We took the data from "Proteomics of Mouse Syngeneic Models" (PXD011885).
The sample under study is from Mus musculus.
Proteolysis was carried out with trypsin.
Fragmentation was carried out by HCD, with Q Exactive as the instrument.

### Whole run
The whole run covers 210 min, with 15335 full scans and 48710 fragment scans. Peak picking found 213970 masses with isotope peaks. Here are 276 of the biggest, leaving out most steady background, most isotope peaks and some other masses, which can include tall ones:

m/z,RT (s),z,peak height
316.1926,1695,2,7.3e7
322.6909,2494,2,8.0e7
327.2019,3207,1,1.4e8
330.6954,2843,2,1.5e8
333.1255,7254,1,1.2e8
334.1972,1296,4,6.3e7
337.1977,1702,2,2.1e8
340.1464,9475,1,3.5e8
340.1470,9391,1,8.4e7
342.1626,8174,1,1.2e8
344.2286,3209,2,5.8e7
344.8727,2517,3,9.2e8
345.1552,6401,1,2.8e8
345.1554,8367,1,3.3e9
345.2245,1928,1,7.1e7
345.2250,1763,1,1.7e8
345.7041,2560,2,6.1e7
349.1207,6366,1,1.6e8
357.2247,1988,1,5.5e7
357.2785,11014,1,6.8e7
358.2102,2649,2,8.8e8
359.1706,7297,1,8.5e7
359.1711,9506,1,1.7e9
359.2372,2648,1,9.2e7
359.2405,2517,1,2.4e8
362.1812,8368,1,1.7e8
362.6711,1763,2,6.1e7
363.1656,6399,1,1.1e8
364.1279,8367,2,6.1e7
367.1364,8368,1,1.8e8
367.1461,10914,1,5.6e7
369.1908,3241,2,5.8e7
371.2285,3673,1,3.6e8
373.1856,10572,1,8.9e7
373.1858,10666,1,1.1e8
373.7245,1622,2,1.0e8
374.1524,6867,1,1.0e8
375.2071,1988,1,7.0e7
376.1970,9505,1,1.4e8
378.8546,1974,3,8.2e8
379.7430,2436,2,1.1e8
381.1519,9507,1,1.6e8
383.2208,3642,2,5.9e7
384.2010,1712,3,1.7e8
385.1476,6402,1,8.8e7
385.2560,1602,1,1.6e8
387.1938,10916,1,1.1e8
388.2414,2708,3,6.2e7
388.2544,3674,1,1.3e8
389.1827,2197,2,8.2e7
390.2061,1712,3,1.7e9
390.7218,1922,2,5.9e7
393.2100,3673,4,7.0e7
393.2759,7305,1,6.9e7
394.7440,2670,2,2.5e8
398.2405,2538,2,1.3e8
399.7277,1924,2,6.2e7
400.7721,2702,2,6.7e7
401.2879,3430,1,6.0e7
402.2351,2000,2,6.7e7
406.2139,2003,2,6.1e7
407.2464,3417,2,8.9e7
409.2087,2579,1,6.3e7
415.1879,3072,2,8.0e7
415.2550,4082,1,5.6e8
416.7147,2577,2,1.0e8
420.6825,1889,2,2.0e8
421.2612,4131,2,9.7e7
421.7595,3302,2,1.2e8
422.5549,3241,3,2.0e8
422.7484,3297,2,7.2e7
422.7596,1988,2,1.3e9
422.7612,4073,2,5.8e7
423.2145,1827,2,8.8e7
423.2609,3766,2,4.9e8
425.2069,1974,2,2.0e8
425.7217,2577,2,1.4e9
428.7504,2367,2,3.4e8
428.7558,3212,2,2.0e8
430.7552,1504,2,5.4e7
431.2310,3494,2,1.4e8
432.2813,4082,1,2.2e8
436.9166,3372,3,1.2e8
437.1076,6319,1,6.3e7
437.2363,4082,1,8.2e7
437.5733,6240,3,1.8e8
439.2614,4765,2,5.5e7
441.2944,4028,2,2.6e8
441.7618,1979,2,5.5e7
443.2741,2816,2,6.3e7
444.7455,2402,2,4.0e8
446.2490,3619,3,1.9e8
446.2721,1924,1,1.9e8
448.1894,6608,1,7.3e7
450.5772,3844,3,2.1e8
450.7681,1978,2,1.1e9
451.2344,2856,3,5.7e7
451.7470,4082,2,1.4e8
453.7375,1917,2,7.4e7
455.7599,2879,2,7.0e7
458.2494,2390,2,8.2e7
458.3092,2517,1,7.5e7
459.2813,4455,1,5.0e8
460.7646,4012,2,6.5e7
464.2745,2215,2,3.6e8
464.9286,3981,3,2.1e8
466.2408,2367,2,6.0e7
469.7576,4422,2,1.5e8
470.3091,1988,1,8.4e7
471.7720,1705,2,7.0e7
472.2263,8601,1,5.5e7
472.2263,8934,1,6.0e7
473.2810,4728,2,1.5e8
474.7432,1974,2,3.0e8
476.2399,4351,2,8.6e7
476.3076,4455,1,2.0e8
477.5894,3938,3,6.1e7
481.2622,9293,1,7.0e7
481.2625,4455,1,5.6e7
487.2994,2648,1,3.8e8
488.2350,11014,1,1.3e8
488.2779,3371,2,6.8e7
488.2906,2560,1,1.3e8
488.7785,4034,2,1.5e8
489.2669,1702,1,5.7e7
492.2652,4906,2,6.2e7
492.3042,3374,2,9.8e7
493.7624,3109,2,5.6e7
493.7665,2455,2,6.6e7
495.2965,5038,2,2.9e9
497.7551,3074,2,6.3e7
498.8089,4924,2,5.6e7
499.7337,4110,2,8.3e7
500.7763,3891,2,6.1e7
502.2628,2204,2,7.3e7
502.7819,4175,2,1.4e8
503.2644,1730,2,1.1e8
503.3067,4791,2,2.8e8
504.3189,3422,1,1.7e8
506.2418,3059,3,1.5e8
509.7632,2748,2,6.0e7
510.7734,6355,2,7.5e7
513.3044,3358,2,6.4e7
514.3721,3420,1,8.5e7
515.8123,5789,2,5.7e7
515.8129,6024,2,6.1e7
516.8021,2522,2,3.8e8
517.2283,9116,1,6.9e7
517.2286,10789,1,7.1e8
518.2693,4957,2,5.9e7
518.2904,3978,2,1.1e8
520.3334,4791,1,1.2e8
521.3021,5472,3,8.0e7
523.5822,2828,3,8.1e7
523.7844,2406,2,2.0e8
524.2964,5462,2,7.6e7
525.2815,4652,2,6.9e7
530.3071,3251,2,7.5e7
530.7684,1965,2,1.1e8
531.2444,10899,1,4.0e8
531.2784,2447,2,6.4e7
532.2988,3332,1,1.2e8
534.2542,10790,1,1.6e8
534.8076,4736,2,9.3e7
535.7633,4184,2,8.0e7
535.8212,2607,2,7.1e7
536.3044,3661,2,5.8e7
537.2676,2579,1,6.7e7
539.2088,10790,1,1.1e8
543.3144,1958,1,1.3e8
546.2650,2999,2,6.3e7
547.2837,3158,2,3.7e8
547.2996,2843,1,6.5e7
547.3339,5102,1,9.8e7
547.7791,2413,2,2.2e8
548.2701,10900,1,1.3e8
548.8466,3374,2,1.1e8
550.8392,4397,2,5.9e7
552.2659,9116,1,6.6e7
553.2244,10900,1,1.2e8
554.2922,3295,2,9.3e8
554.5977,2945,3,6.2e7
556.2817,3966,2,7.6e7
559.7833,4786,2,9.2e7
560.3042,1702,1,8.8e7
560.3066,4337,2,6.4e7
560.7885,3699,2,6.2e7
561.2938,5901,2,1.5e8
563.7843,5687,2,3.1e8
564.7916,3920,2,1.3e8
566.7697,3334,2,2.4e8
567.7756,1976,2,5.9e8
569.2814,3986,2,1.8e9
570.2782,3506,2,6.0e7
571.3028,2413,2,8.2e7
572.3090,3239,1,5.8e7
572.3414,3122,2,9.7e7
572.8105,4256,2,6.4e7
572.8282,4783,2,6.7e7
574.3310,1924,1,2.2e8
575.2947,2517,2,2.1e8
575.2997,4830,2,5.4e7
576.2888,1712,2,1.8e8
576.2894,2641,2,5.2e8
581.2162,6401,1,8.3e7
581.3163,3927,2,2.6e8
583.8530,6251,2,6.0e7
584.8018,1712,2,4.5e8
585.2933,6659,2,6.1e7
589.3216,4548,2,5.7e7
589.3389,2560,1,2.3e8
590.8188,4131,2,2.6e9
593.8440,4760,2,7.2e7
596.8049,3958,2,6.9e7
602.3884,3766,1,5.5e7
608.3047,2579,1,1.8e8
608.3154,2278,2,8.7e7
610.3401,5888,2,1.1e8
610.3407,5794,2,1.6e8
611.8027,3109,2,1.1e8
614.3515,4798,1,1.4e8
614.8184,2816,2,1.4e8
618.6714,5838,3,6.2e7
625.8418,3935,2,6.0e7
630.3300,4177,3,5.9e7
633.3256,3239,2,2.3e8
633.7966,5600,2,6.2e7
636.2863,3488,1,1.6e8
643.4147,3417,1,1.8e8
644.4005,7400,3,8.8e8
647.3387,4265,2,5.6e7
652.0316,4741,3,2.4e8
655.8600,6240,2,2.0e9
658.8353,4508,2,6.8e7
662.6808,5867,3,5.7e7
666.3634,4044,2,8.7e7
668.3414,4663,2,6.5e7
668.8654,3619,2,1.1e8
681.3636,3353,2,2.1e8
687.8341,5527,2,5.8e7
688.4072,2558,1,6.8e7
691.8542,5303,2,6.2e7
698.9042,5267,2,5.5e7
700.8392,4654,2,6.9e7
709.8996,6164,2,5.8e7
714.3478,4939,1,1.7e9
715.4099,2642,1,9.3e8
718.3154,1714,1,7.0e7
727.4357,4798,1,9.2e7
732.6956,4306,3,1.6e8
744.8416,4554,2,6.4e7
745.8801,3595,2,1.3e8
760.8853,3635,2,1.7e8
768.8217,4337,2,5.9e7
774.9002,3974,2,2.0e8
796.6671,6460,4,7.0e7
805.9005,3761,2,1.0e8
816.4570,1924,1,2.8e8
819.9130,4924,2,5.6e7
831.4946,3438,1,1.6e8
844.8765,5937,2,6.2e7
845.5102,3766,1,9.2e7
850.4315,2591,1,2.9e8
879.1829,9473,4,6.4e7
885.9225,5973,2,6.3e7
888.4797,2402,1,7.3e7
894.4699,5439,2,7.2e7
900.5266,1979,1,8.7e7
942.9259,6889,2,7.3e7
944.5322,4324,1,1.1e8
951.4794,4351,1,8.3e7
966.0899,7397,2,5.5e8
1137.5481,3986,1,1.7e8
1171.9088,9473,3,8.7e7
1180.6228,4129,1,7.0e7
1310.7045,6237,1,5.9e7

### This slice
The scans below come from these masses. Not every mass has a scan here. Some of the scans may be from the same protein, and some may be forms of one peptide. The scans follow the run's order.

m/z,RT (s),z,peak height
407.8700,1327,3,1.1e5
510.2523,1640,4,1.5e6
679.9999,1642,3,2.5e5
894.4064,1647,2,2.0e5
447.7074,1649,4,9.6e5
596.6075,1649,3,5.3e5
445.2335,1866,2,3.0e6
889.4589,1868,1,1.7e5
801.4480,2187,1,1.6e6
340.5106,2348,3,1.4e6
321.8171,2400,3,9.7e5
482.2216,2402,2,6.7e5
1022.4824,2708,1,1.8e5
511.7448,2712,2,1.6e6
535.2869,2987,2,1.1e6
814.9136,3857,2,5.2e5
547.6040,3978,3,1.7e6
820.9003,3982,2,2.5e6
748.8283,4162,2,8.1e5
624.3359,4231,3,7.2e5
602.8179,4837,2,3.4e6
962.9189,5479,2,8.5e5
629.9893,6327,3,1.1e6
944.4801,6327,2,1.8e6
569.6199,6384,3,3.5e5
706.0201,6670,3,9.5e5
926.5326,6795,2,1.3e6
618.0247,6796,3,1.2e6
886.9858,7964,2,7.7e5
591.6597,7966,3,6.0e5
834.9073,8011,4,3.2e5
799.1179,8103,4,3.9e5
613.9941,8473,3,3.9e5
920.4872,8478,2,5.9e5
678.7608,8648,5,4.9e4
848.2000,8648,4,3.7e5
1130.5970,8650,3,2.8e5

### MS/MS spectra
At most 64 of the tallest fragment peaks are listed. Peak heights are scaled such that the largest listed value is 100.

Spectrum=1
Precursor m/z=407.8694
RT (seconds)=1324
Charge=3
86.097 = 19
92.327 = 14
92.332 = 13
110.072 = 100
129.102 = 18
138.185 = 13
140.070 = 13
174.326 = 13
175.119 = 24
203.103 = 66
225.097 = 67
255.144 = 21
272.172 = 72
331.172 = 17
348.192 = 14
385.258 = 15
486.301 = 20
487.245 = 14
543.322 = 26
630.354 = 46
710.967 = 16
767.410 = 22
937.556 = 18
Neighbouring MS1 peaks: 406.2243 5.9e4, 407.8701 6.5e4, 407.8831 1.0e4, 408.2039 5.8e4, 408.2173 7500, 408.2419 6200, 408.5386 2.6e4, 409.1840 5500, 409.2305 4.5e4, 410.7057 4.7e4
Peak assignments:
110.072	imm. H
272.172	y2
225.097	internal HS
203.103	a2
630.354	y6
543.322	y5
175.119	y1
767.410	y7
255.144	y2-NH3
486.301	y4
86.097	imm. L/I
331.172	y9+++
385.258	y3
487.245	y9-H2O++
Best hit: TEHSHSGTLPR
Certainty: very likely, 90%
Source protein: Integrin beta-4 (Itgb4, A2A863)

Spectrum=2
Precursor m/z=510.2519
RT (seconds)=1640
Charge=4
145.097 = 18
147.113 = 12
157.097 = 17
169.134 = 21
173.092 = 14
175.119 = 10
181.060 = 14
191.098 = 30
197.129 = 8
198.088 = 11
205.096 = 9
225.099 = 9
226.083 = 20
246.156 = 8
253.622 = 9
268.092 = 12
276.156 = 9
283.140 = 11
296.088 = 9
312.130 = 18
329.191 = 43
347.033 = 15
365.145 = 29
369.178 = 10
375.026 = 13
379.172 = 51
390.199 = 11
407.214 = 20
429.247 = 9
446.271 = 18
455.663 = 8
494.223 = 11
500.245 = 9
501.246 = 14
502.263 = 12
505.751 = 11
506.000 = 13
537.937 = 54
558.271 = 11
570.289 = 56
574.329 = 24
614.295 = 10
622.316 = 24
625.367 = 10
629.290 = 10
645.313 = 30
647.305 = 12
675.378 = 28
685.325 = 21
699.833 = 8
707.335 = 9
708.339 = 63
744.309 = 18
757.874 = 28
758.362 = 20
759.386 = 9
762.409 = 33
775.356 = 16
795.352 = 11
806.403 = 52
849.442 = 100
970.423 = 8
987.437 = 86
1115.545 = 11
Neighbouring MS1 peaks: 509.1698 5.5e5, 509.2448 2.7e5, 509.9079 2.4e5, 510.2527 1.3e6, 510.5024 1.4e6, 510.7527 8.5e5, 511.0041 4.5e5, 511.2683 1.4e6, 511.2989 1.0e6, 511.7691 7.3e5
Peak assignments:
987.437	y8
708.339	y12++
570.289	y15+++
537.937	y14+++
806.403	y14++
379.172	y6-H2O++
757.874	y13++
622.316	y10++
169.134	internal PV-CO
226.083	b2-NH3
312.130	b3-H2O
157.097	internal VG
775.356	y6
506.000	prec-NH3++++
147.113	y1
647.305	y5
390.199	y3
494.223	y8++
795.352	b8
558.271	y9++
1115.545	y9
505.751	prec-H2O++++
369.178	internal PVGD
625.367	internal PVGDKK
629.290	y5-H2O
429.247	internal GDKK
225.099	b2-H2O
276.156	y2
500.245	y4-H2O
699.833	y12-NH3++
970.423	y8-NH3
197.129	internal PV
Best hit: QNSPPVGDKKPDQEQNEK
Certainty: near certain, 99%
Source protein: ATPase family AAA domain-containing protein 2 (Atad2, Q8CDM1)

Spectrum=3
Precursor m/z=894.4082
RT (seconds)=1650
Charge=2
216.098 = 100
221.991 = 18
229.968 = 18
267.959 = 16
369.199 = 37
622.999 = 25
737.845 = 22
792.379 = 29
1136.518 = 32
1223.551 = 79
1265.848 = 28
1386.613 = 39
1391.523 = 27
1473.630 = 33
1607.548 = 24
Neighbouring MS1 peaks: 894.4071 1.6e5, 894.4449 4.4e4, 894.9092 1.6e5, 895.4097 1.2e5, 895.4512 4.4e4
Peak assignments:
216.098	b2
1223.551	y11
1386.613	y12
369.199	y3
1136.518	y10
792.379	y7
Best hit: SQVSYSTQDNTAHGHR
Certainty: very likely, 90%
Source protein: Integrin beta-4 (Itgb4, A2A863)

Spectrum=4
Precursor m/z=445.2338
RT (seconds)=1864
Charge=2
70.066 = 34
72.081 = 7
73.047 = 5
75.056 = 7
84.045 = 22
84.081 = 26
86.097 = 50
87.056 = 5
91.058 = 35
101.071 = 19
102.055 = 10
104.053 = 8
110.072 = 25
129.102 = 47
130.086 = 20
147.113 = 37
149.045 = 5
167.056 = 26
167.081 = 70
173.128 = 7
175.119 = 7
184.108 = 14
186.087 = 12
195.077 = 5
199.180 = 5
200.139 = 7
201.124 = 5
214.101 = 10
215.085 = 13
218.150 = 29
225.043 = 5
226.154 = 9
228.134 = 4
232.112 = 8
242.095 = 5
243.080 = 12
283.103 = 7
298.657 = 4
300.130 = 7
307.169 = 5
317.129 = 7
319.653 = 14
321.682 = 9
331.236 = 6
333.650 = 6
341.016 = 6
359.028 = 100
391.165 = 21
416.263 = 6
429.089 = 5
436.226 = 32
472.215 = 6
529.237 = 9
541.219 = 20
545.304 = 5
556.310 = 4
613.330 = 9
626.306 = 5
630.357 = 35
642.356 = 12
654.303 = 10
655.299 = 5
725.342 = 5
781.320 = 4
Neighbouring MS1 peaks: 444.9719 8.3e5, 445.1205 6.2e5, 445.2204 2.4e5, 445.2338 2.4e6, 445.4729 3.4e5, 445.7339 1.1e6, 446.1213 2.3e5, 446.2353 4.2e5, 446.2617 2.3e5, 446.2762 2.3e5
Peak assignments:
86.097	imm. L/I
129.102	y1-H2O
147.113	y1
630.357	y6
436.226	prec-H2O++
218.150	y2
84.081	imm. K-NH3
84.045	imm. Q-NH3
541.219	b5-H2O
130.086	y1-NH3
101.071	a1
243.080	b2-NH3
654.303	b6-H2O
613.330	y6-NH3
232.112	a2
104.053	imm. M
200.139	y2-H2O
300.130	internal GQN
317.129	b3
331.236	y3
242.095	b2-H2O
725.342	b7-H2O
87.056	imm. N
307.169	y6-NH3++
201.124	y2-NH3
556.310	y5-NH3
Best hit: QMGQNLAK
Certainty: near certain, 99%
Source protein: Integrin beta-4 (Itgb4, A2A863)
Probable second peptide in the scan: RGEEGHDPKEPEQLR, charge 4, m/z 444.97; its peaks: y1 175.119, y3 416.263, b4 472.215, b5 529.237, y4 545.304, y5 642.356, b7 781.320

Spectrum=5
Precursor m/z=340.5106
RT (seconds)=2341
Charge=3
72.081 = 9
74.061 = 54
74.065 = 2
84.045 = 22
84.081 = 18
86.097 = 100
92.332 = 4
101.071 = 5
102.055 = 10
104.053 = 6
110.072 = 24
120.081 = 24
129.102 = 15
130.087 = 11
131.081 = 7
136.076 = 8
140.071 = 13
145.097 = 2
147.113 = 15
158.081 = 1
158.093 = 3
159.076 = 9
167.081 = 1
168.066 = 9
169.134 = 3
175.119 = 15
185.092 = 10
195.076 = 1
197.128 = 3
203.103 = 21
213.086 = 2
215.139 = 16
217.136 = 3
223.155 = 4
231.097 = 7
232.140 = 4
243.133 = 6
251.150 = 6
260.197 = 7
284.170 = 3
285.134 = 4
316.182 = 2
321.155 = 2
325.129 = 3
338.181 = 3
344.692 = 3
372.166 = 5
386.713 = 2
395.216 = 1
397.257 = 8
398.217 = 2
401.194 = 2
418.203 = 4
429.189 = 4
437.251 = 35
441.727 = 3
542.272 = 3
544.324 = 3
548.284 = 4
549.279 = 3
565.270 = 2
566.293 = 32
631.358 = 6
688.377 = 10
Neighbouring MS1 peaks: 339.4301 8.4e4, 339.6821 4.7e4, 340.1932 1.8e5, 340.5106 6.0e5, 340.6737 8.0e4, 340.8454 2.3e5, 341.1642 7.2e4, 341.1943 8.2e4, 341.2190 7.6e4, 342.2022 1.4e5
Peak assignments:
86.097	imm. L/I
74.061	y1++
110.072	imm. H
120.081	imm. F
84.045	imm. E-H2O
203.103	a2
84.081	imm. K-NH3
129.102	y1-H2O
147.113	y1
130.087	y1-NH3
688.377	y6
102.055	imm. E
159.076	internal TG
397.257	y3
260.197	y2
231.097	b2
131.081	internal TG-CO
251.150	internal HI
631.358	y5
372.166	internal SFH
223.155	internal HI-CO
285.134	internal FH
429.189	internal GSFH
544.324	y4
344.692	y6++
213.086	b2-H2O
316.182	y5++
398.217	internal FHI
395.216	y7++
Best hit: TETGSFHIK
Certainty: near certain, 99%
Source protein: Integrin beta-4 (Itgb4, A2A863)

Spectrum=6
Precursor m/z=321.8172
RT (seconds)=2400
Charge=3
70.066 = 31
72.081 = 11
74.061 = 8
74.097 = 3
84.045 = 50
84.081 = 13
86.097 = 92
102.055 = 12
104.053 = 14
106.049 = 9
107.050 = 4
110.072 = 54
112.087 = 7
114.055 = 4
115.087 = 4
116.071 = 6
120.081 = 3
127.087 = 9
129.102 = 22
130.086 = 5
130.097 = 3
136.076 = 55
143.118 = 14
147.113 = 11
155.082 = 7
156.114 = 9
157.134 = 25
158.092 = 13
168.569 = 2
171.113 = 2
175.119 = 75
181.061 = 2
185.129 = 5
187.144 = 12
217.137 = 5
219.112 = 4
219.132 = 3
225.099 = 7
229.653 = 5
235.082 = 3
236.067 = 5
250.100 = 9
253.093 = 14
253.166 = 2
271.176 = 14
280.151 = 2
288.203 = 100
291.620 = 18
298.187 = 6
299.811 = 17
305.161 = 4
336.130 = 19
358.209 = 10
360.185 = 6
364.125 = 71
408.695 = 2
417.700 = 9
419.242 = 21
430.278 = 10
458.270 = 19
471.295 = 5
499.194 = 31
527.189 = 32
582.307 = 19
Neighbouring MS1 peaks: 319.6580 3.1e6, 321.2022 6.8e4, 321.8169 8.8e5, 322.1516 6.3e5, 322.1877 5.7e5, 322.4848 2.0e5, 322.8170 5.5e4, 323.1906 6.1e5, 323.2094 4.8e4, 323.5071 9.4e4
Peak assignments:
288.203	y2
86.097	imm. L/I
175.119	y1
364.125	b3-H2O
136.076	imm. Y
110.072	imm. H
84.045	imm. E-H2O
527.189	b4-H2O
419.242	y3
582.307	y4
271.176	y2-NH3
104.053	imm. M
253.093	internal DH
158.092	y1-NH3
102.055	a1
417.700	y6++
225.099	internal DH-CO
112.087	imm. R-NH3
360.185	y5++
408.695	y6-H2O++
Best hit: EDHYMLR
Certainty: near certain, 99%
Source protein: Integrin beta-4 (Itgb4, A2A863)

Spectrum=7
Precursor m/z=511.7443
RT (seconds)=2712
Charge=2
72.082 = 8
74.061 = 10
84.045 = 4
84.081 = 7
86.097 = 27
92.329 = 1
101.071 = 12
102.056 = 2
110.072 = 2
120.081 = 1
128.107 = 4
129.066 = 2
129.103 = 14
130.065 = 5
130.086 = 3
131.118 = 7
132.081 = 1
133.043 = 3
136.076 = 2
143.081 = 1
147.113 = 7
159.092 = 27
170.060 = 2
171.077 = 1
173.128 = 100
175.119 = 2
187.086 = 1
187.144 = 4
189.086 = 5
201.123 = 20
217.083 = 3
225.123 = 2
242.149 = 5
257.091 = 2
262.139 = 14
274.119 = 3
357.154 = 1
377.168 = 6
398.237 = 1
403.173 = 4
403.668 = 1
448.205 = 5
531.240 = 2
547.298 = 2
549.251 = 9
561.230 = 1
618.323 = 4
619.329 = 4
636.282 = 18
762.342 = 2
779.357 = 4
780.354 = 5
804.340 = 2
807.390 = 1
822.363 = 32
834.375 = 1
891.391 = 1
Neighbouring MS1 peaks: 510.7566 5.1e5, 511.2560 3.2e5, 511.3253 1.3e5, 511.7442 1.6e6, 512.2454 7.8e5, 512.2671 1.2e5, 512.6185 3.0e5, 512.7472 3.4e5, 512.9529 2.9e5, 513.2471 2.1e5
Peak assignments:
173.128	a2
822.363	y7
159.092	imm. W
201.123	b2
636.282	y6
129.103	y1-H2O
262.139	y2
74.061	a1
549.251	y5
72.082	imm. V
147.113	y1
84.081	imm. K-NH3
377.168	y3
189.086	internal ST
448.205	y4
403.173	y7-NH3++
130.086	y1-NH3
274.119	internal WS
531.240	y5-H2O
171.077	internal ST-H2O
Best hit: TVWSTADDK
Certainty: near certain, 99%
Source protein: Kunitz-type protease inhibitor 2 (Spint2, Q9WU03)

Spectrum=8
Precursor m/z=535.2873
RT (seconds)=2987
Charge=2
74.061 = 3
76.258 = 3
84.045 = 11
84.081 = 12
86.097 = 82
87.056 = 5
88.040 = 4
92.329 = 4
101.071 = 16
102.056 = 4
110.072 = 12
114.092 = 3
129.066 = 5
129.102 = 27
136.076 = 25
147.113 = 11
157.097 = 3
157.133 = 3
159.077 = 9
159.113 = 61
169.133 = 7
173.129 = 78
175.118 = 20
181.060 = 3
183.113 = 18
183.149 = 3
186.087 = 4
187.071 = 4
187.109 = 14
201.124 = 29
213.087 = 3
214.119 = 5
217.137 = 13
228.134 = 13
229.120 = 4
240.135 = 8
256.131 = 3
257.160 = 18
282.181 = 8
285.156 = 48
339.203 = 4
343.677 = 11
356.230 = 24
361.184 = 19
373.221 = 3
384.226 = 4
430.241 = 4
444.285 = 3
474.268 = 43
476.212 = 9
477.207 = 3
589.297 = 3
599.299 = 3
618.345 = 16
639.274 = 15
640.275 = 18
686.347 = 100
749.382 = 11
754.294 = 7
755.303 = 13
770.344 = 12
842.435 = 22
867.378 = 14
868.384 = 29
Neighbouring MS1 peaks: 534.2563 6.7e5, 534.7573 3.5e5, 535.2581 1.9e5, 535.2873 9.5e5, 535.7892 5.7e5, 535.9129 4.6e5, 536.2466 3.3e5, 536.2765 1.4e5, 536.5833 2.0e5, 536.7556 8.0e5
Peak assignments:
686.347	y6
285.156	b4
474.268	y4
356.230	a5
842.435	y8
175.118	y1
257.160	a4
101.071	a2
228.134	b3
343.677	y6++
129.066	b2
384.226	b5
88.040	imm. D
74.061	imm. T
373.221	y3
589.297	y5
Best hit: GAVGVPDTPTR
Certainty: near certain, 99%
Source protein: Integrin beta-4 (Itgb4, A2A863)

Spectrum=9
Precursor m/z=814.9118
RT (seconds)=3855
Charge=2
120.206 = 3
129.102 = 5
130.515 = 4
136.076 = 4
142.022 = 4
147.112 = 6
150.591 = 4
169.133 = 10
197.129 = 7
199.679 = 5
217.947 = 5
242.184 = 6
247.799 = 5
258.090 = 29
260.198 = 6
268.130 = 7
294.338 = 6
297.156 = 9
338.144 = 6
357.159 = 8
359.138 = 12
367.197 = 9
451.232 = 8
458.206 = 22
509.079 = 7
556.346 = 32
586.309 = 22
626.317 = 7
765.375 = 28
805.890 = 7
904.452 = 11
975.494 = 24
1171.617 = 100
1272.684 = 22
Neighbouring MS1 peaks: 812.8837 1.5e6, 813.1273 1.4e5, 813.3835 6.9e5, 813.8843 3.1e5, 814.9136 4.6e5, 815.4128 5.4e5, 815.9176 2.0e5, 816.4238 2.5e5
Peak assignments:
1171.617	y11
556.346	y5
258.090	internal PC(+57.02)
765.375	y14++
975.494	y9
586.309	y11++
458.206	b4
359.138	internal PC(+57.02)T
904.452	y8
169.133	a2
297.156	internal PAQ
357.159	b3
197.129	b2
147.112	y1
260.198	y2
242.184	y2-H2O
129.102	y1-H2O
Best hit: VPC(+57.02)TPVAC(+57.02)STPAQLK
Certainty: near certain, 99%
Source protein: ATPase family AAA domain-containing protein 2 (Atad2, Q8CDM1)

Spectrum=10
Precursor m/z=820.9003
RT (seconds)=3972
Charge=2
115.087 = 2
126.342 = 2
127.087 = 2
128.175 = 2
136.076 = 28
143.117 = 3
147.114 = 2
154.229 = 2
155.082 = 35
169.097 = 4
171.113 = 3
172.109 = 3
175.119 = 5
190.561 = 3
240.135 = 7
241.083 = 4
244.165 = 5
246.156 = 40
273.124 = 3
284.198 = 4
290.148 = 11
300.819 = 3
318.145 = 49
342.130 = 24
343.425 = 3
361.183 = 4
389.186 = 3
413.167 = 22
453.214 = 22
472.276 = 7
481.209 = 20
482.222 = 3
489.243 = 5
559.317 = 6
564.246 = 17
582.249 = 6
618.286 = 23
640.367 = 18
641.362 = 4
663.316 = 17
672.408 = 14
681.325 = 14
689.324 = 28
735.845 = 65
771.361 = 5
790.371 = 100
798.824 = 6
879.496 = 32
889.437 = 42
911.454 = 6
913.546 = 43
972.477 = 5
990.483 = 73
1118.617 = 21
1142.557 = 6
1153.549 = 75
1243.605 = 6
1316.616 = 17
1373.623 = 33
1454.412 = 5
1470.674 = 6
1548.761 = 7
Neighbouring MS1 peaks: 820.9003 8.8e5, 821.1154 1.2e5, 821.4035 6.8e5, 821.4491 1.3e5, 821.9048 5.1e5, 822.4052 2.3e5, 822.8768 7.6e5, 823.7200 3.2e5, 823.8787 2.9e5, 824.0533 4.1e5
Peak assignments:
790.371	y7
1153.549	y10
990.483	y9
735.845	y13++
318.145	internal PGY
889.437	y8
246.156	y2
155.082	internal PG
1373.623	y12
136.076	imm. Y
689.324	y6
618.286	y5
481.209	internal PGYY
1316.616	y11
681.325	internal PGYYTV
1470.674	y13
771.361	y14++
175.119	y1
489.243	y4
972.477	y9-H2O
169.097	internal AP
361.183	y3
171.113	b2
143.117	a2
127.087	internal PG-CO
Best hit: VAPGYYTVTAEQDAR
Certainty: near certain, 99%
Source protein: Integrin beta-4 (Itgb4, A2A863)

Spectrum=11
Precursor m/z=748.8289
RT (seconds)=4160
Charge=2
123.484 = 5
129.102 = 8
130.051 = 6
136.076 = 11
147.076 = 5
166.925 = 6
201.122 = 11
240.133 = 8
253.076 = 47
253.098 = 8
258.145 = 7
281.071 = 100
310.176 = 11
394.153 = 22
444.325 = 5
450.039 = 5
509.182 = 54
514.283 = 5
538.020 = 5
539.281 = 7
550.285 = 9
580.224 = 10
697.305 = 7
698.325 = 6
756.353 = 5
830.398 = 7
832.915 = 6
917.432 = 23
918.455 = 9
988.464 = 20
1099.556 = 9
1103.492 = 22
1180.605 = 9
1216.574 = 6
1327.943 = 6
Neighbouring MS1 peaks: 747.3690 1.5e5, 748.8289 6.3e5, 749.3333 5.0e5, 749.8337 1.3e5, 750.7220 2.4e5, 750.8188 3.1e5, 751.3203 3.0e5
Peak assignments:
281.071	b2
509.182	b4
253.076	a2
917.432	y8
1103.492	y10
394.153	b3
988.464	y9
310.176	y2
136.076	imm. Y
580.224	b5
129.102	y1-H2O
830.398	y7
539.281	y4
1216.574	y11
756.353	y6-NH3
Best hit: C(+39.99)HLDASGAYTQYK
Certainty: likely, 75%
Source protein: Integrin beta-4 (Itgb4, A2A863), if the peptide is right

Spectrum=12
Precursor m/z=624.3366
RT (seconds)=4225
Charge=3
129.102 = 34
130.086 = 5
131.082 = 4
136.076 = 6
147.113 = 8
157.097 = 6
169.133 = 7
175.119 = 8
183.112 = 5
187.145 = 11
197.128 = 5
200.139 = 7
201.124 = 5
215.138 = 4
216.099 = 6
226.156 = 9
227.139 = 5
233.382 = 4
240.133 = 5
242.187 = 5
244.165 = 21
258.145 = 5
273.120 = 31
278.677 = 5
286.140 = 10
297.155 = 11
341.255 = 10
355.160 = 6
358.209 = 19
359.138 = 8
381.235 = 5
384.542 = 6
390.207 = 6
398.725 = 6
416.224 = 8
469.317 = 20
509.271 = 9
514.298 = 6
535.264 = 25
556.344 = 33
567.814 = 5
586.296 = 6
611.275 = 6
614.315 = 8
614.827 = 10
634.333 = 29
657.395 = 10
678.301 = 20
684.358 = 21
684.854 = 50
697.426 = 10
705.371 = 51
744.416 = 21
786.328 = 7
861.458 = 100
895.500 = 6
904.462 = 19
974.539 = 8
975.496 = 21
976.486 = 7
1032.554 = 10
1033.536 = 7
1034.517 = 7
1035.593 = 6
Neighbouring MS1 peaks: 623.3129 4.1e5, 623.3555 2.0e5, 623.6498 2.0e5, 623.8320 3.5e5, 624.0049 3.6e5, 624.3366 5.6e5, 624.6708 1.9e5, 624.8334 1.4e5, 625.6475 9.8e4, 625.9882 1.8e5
Peak assignments:
129.102	y1-H2O
556.344	y5
744.416	y7
975.496	y9
904.462	y8
657.395	y6
341.255	b3
147.113	y1
895.500	b8
390.207	b7-NH3++
398.725	b7++
242.187	b2
130.086	y1-NH3
278.677	y5++
Best hit: LKVPC(+57.02)TPVAC(+57.02)STPAQLK selected as M+1
Certainty: near certain, 99%
Source protein: ATPase family AAA domain-containing protein 2 (Atad2, Q8CDM1)

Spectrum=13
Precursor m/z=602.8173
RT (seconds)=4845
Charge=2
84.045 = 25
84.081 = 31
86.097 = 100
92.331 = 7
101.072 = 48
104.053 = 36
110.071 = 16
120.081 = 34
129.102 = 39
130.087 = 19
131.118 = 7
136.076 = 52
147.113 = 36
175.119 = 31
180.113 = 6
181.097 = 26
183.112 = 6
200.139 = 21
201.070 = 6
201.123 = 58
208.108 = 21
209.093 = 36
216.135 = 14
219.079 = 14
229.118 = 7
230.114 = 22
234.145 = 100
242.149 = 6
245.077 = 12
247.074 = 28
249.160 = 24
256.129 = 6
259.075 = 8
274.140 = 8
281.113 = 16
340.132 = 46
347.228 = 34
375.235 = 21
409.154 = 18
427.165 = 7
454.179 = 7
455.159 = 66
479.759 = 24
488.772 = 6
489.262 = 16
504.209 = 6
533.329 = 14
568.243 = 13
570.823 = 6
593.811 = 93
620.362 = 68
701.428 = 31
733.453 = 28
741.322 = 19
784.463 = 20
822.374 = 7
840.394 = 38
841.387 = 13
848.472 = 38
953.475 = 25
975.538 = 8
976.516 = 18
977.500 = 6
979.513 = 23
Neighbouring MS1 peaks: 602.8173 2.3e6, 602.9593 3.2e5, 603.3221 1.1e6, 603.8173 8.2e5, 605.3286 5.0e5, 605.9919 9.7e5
Peak assignments:
86.097	imm. L/I
234.145	y2
593.811	prec-H2O++
620.362	y6
455.159	b4-NH3
201.123	internal LS
101.072	a1
340.132	b3-NH3
129.102	y1-H2O
848.472	y8
840.394	b8-H2O
147.113	y1
209.093	b2-NH3
104.053	imm. M
347.228	y3
84.081	imm. K-NH3
247.074	internal MD
84.045	imm. Q-NH3
953.475	b9-H2O
979.513	y9
208.108	b2-H2O
741.322	b7-H2O
130.087	y1-NH3
216.135	y2-H2O
533.329	y5
219.079	internal MD-CO
568.243	b5-NH3
274.140	internal SSV
454.179	b4-H2O
229.118	internal DL
256.129	internal SSV-H2O
183.112	internal LS-H2O
Best hit: QPMDLSSVISK
Certainty: near certain, 99%
Source protein: ATPase family AAA domain-containing protein 2 (Atad2, Q8CDM1)

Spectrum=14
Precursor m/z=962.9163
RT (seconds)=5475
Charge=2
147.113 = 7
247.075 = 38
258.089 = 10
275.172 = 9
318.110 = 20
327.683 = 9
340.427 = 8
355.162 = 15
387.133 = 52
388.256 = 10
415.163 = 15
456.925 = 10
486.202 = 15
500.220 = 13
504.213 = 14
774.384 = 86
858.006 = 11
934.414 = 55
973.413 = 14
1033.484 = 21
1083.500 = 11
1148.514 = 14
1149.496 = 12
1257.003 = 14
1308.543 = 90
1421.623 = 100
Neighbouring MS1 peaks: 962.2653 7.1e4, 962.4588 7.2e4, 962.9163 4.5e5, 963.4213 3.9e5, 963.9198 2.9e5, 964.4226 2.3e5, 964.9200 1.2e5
Peak assignments:
1421.623	y11
1308.543	y10
774.384	y6
934.414	y7
387.133	b4-H2O
247.075	b2
1033.484	y8
318.110	b3
486.202	b5-H2O
1148.514	y9
973.413	b9-H2O
504.213	b5
500.220	internal PC(+57.02)EL
258.089	internal C(+57.02)P
388.256	y3
275.172	y2
147.113	y1
Best hit: MDASVIC(+57.02)DVC(+57.02)PC(+57.02)ELQK
Certainty: near certain, 99%
Source protein: Integrin beta-4 (Itgb4, A2A863)

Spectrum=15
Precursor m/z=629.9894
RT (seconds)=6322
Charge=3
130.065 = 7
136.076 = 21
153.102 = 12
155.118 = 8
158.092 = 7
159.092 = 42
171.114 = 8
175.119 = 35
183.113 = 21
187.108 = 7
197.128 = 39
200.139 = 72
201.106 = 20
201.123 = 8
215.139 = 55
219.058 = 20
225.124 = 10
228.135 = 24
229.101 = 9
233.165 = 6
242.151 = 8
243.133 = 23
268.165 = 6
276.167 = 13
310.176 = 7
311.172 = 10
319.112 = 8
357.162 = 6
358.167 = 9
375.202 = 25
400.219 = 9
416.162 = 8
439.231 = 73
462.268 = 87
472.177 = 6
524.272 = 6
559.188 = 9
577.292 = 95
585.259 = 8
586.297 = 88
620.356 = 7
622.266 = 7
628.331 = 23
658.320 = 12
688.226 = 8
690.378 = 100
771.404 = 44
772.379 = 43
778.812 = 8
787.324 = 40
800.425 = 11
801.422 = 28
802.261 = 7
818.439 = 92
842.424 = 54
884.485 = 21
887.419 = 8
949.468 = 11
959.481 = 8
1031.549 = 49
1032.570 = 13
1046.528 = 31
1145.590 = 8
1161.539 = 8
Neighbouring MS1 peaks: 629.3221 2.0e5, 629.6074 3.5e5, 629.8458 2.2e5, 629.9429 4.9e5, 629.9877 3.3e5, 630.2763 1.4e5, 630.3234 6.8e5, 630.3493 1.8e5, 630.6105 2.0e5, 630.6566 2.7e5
Peak assignments:
690.378	y6
577.292	y5
818.439	y7
462.268	y4
842.424	b9
175.119	y1
1046.528	y9
801.422	y7-NH3
628.331	b7
153.102	b2-H2O
949.468	y8
800.425	y7-H2O
311.172	b4-H2O
242.151	b3
1161.539	y10
171.114	b2
158.092	y1-NH3
357.162	internal PMQ
Best hit: IGASLADVDPMQLDTSVR
Certainty: near certain, 99%
Source protein: ATPase family AAA domain-containing protein 2 (Atad2, Q8CDM1)

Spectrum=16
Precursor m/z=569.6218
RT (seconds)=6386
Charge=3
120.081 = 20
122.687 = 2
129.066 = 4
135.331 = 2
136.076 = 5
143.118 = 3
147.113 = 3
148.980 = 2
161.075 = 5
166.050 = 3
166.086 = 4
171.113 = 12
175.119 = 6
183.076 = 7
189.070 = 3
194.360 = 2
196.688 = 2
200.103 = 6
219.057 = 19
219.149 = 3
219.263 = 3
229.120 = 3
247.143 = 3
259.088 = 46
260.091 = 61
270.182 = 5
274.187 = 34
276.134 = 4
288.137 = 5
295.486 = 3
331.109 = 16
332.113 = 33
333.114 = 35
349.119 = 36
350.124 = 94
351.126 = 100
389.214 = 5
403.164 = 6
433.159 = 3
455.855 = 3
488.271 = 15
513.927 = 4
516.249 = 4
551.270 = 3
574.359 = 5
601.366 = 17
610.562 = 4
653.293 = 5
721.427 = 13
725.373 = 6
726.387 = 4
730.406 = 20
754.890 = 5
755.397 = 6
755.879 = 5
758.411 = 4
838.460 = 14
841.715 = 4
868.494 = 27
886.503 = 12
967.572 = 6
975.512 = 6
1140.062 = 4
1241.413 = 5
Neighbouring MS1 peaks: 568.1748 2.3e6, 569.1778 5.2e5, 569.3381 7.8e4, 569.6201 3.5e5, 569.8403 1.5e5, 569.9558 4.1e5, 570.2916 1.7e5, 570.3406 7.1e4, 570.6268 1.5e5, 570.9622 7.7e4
Peak assignments:
274.187	y2
868.494	y8-H2O
730.406	y6
120.081	imm. F
601.366	y5
886.503	y8
175.119	y1
288.137	b3
389.214	y3
161.075	a2
189.070	b2
Best hit: GMVEFQEGVELVDVR
Certainty: near certain, 99%
Source protein: Integrin beta-4 (Itgb4, A2A863)

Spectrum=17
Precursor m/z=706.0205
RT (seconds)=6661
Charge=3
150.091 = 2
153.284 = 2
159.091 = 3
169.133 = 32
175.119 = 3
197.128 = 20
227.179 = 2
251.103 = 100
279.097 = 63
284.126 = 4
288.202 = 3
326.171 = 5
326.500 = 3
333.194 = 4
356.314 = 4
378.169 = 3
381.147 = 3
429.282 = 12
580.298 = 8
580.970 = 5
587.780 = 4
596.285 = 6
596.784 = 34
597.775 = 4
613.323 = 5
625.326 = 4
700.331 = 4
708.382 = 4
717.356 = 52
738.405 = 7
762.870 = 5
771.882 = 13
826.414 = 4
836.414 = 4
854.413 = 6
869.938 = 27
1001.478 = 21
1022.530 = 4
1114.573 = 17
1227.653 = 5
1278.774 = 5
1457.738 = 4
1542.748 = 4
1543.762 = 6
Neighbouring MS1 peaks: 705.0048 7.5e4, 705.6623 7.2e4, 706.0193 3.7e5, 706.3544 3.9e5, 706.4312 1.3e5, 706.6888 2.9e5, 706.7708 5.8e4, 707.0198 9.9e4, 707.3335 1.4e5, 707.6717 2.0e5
Peak assignments:
251.103	a2
279.097	b2
717.356	y6
169.133	internal VP-CO
869.938	y15++
1001.478	y8
197.128	internal VP
1114.573	y9
771.882	y13++
580.298	y15+++
854.413	y7
1543.762	y13 13C
1227.653	y10
326.171	internal PVE
762.870	y13-H2O++
613.323	y16+++
284.126	internal PGE
1542.748	y13
333.194	y2
700.331	prec-NH3+++
836.414	y7-H2O
378.169	b3
159.091	imm. W
Best hit: DYVPVEGELLFHPGETWK
Certainty: near certain, 99%
Source protein: Integrin beta-4 (Itgb4, A2A863)

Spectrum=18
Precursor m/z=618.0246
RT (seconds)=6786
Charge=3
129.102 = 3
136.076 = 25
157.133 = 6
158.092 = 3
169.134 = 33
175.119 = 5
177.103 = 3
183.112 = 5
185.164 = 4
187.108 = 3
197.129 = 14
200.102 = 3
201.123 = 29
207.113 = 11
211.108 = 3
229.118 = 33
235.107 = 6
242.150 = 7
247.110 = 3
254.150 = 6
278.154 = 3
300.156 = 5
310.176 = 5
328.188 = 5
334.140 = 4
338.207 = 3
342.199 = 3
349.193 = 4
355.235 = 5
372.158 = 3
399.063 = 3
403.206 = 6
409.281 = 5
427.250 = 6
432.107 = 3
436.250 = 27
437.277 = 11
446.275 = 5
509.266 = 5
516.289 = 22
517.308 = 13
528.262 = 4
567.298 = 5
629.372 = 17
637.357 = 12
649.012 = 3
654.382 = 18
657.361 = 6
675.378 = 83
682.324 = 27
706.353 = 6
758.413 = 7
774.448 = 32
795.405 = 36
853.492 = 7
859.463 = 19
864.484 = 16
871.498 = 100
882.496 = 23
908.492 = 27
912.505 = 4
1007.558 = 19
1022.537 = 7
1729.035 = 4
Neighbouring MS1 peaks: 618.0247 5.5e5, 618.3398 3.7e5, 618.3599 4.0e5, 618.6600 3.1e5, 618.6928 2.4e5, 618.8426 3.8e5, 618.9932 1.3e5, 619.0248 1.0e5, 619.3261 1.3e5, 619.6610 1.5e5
Peak assignments:
871.498	y9
675.378	y7
229.118	internal VE
169.134	internal VP-CO
774.448	y8
201.123	internal VE-CO
436.250	y9++
882.496	b8
654.382	b6
864.484	b8-H2O
197.129	internal VP
517.308	y5
637.357	b6-NH3
437.277	b4-NH3
853.492	y9-H2O
242.150	b2
254.150	internal PVG
657.361	y7-H2O
427.250	y9-H2O++
300.156	internal VEA
175.119	y1
355.235	b3
328.188	internal IDV
446.275	y4
211.108	internal VE-H2O
158.092	y1-NH3
338.207	b3-NH3
342.199	internal LVE
Best hit: QLLVEAIDVPVGTATLGR
Certainty: near certain, 99%
Source protein: Integrin beta-4 (Itgb4, A2A863)

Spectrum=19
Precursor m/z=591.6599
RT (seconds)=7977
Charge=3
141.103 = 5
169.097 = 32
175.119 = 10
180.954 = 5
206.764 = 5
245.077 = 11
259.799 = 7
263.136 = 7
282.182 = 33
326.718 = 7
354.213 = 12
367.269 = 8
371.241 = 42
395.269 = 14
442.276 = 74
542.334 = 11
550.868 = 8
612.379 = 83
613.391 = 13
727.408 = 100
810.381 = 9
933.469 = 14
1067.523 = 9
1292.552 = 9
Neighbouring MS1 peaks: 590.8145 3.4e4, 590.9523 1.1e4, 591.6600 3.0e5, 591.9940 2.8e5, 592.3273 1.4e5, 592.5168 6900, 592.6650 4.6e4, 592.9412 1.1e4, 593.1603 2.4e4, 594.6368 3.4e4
Peak assignments:
727.408	y7
612.379	y6
442.276	y4
371.241	y3
282.182	b3
169.097	b2
395.269	b4
933.469	b8
354.213	y3-NH3
245.077	internal DE
542.334	b5
175.119	y1
1067.523	y10-NH3
367.269	a4
141.103	a2
Best hit: PAIIFFDEIDGLAPVR
Certainty: near certain, 99%
Source protein: ATPase family AAA domain-containing protein 2 (Atad2, Q8CDM1)

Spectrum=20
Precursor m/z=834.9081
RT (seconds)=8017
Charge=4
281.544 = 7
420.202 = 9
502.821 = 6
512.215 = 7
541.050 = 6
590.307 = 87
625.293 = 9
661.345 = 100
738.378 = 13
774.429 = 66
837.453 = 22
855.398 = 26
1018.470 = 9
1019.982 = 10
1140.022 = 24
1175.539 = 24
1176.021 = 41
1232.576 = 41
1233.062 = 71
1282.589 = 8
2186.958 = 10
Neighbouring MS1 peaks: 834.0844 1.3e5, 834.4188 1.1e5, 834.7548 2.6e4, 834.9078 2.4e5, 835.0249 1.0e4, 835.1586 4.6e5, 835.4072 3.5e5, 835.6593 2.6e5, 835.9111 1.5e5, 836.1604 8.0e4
Peak assignments:
661.345	y6
590.307	y5
774.429	y7
1232.576	b23++
1175.539	b22++
1140.022	b21++
837.453	b8
738.378	b7
625.293	b6
420.202	y3
1018.470	b18++
512.215	b5
Best hit: ADSTHLLVFSTESAFHYEADGANVLAGIMNR
Certainty: very likely, 90%
Source protein: Integrin beta-4 (Itgb4, A2A863)

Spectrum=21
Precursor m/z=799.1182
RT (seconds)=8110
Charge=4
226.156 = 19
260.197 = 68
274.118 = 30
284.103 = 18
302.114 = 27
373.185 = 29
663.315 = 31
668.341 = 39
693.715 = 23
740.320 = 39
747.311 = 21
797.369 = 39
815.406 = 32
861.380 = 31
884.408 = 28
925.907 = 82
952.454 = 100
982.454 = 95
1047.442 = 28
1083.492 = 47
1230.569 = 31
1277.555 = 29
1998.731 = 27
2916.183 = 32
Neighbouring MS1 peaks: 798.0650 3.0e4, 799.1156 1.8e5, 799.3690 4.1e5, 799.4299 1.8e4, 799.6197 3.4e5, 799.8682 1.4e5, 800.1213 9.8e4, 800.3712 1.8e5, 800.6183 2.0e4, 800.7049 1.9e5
Peak assignments:
952.454	b8
982.454	y9
925.907	y16++
260.197	y2
1083.492	b9
740.320	y13++
668.341	internal PKPVDM
663.315	y6
861.380	y15++
1230.569	b10
274.118	a2
302.114	b2
226.156	internal PK
284.103	b2-H2O
Best hit: DWNPKPVDMFLEELAEHC(+57.02)VGYC(+57.02)GADIK
Certainty: very likely, 90%
Source protein: ATPase family AAA domain-containing protein 2 (Atad2, Q8CDM1)

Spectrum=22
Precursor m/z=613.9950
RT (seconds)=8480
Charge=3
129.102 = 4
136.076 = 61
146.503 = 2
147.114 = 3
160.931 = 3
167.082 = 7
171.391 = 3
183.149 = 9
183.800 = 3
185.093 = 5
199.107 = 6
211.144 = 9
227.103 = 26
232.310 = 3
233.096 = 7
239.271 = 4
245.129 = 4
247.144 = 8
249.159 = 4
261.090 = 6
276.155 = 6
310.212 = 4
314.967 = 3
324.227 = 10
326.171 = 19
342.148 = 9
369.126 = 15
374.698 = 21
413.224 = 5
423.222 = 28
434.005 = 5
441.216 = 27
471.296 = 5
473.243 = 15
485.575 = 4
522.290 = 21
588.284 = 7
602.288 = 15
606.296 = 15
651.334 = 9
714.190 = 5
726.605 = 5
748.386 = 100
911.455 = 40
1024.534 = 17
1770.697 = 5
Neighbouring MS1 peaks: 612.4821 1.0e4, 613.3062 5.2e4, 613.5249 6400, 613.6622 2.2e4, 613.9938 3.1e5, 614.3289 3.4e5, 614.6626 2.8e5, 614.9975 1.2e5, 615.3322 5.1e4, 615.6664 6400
Peak assignments:
748.386	y6
136.076	imm. Y
911.455	y7
423.222	y3
441.216	b4-H2O
227.103	internal PE
374.698	y6++
522.290	y4
326.171	y5++
1024.534	y8
606.296	b5
473.243	internal PEVF
324.227	internal PLL
651.334	y5
211.144	internal PL
342.148	b3-H2O
183.149	internal PL-CO
247.144	internal VF
233.096	a2
588.284	b5-H2O
199.107	internal PE-CO
276.155	y2
261.090	b2
471.296	internal FPLL
245.129	internal FP
129.102	y1-H2O
147.114	y1
Best hit: EMVVFPLLYPEVFEK
Certainty: near certain, 99%
Source protein: ATPase family AAA domain-containing protein 2 (Atad2, Q8CDM1)

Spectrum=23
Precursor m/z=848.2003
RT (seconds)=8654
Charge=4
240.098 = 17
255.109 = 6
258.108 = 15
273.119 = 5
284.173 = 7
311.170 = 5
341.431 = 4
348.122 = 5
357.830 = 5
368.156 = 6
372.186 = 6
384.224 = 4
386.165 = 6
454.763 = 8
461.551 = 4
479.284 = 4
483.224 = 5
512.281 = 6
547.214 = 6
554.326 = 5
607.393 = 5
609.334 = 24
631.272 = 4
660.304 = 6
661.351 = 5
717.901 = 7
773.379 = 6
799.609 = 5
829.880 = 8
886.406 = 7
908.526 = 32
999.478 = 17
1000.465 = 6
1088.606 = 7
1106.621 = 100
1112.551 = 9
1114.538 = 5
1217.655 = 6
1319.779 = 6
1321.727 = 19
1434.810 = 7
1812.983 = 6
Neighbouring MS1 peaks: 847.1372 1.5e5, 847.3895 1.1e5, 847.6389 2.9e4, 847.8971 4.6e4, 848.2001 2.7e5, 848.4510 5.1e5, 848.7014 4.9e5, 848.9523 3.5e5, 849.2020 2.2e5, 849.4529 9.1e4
Peak assignments:
1106.621	y10
908.526	y8
609.334	y11-NH3++
1321.727	y12
999.478	b9
240.098	internal EQ-H2O
258.108	internal EQ
1112.551	b10
454.763	y8++
717.901	y13++
886.406	b8
284.173	y2
1434.810	y13
1088.606	y10-H2O
512.281	y4
1217.655	y11-NH3
368.156	internal EQQ-H2O
372.186	b4
386.165	internal EQQ
255.109	b3-H2O
273.119	b3
661.351	y12++
348.122	internal SME
483.224	b5-H2O
384.224	internal QALA
Best hit: GSQVEQQELISMEQALAILSQPTPSLVLDHK
Certainty: very likely, 90%
Source protein: ATPase family AAA domain-containing protein 2 (Atad2, Q8CDM1)

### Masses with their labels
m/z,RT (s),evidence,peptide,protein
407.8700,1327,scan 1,TEHSHSGTLPR,Itgb4
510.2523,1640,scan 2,QNSPPVGDKKPDQEQNEK,Atad2
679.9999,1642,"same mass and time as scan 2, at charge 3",QNSPPVGDKKPDQEQNEK,Atad2
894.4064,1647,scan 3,SQVSYSTQDNTAHGHR,Itgb4
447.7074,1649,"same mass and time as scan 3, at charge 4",SQVSYSTQDNTAHGHR,Itgb4
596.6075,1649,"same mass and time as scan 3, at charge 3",SQVSYSTQDNTAHGHR,Itgb4
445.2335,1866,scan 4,QMGQNLAK,Itgb4
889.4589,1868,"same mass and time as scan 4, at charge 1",QMGQNLAK,Itgb4
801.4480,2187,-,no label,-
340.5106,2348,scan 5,TETGSFHIK,Itgb4
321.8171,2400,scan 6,EDHYMLR,Itgb4
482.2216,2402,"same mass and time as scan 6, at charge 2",EDHYMLR,Itgb4
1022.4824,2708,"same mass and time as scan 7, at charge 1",TVWSTADDK,Spint2
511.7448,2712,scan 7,TVWSTADDK,Spint2
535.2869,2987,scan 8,GAVGVPDTPTR,Itgb4
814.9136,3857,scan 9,VPC(+57.02)TPVAC(+57.02)STPAQLK,Atad2
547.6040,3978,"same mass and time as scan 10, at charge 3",VAPGYYTVTAEQDAR,Itgb4
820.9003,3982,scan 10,VAPGYYTVTAEQDAR,Itgb4
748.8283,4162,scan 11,C(+39.99)HLDASGAYTQYK (uncertain),"Itgb4, if the peptide is right"
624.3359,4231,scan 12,LKVPC(+57.02)TPVAC(+57.02)STPAQLK selected as M+1,Atad2
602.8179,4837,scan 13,QPMDLSSVISK,Atad2
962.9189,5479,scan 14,MDASVIC(+57.02)DVC(+57.02)PC(+57.02)ELQK,Itgb4
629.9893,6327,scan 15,IGASLADVDPMQLDTSVR,Atad2
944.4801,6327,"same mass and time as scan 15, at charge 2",IGASLADVDPMQLDTSVR,Atad2
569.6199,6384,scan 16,GMVEFQEGVELVDVR,Itgb4
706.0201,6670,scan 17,DYVPVEGELLFHPGETWK,Itgb4
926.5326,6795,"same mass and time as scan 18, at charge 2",QLLVEAIDVPVGTATLGR,Itgb4
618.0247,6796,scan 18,QLLVEAIDVPVGTATLGR,Itgb4
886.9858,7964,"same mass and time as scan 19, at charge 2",PAIIFFDEIDGLAPVR,Atad2
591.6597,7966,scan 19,PAIIFFDEIDGLAPVR,Atad2
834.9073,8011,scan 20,ADSTHLLVFSTESAFHYEADGANVLAGIMNR,Itgb4
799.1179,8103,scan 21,DWNPKPVDMFLEELAEHC(+57.02)VGYC(+57.02)GADIK,Atad2
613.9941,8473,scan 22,EMVVFPLLYPEVFEK,Atad2
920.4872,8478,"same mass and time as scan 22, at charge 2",EMVVFPLLYPEVFEK,Atad2
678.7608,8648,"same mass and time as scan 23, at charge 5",GSQVEQQELISMEQALAILSQPTPSLVLDHK,Atad2
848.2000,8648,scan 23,GSQVEQQELISMEQALAILSQPTPSLVLDHK,Atad2
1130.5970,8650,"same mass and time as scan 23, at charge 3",GSQVEQQELISMEQALAILSQPTPSLVLDHK,Atad2

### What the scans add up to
- Scans 1, 3, 4, 5, 6, 8, 10, 14, 16, 17, 18 and 20: 12 peptides of Integrin beta-4 (Itgb4, A2A863). These scans cover residues 152-159, 254-284, 394-402, 448-463, 761-767, 918-947, 961-978, 1024-1057, 1494-1504 and 1519-1529 of its 1818 residues. Scan 11 may belong here too.
- Scans 2, 9, 12, 13, 15, 19, 21, 22 and 23: 9 peptides of ATPase family AAA domain-containing protein 2 (Atad2, Q8CDM1). These scans cover residues 62-79, 95-109, 180-195, 269-295, 676-686, 778-812 and 950-980 of its 1040 residues.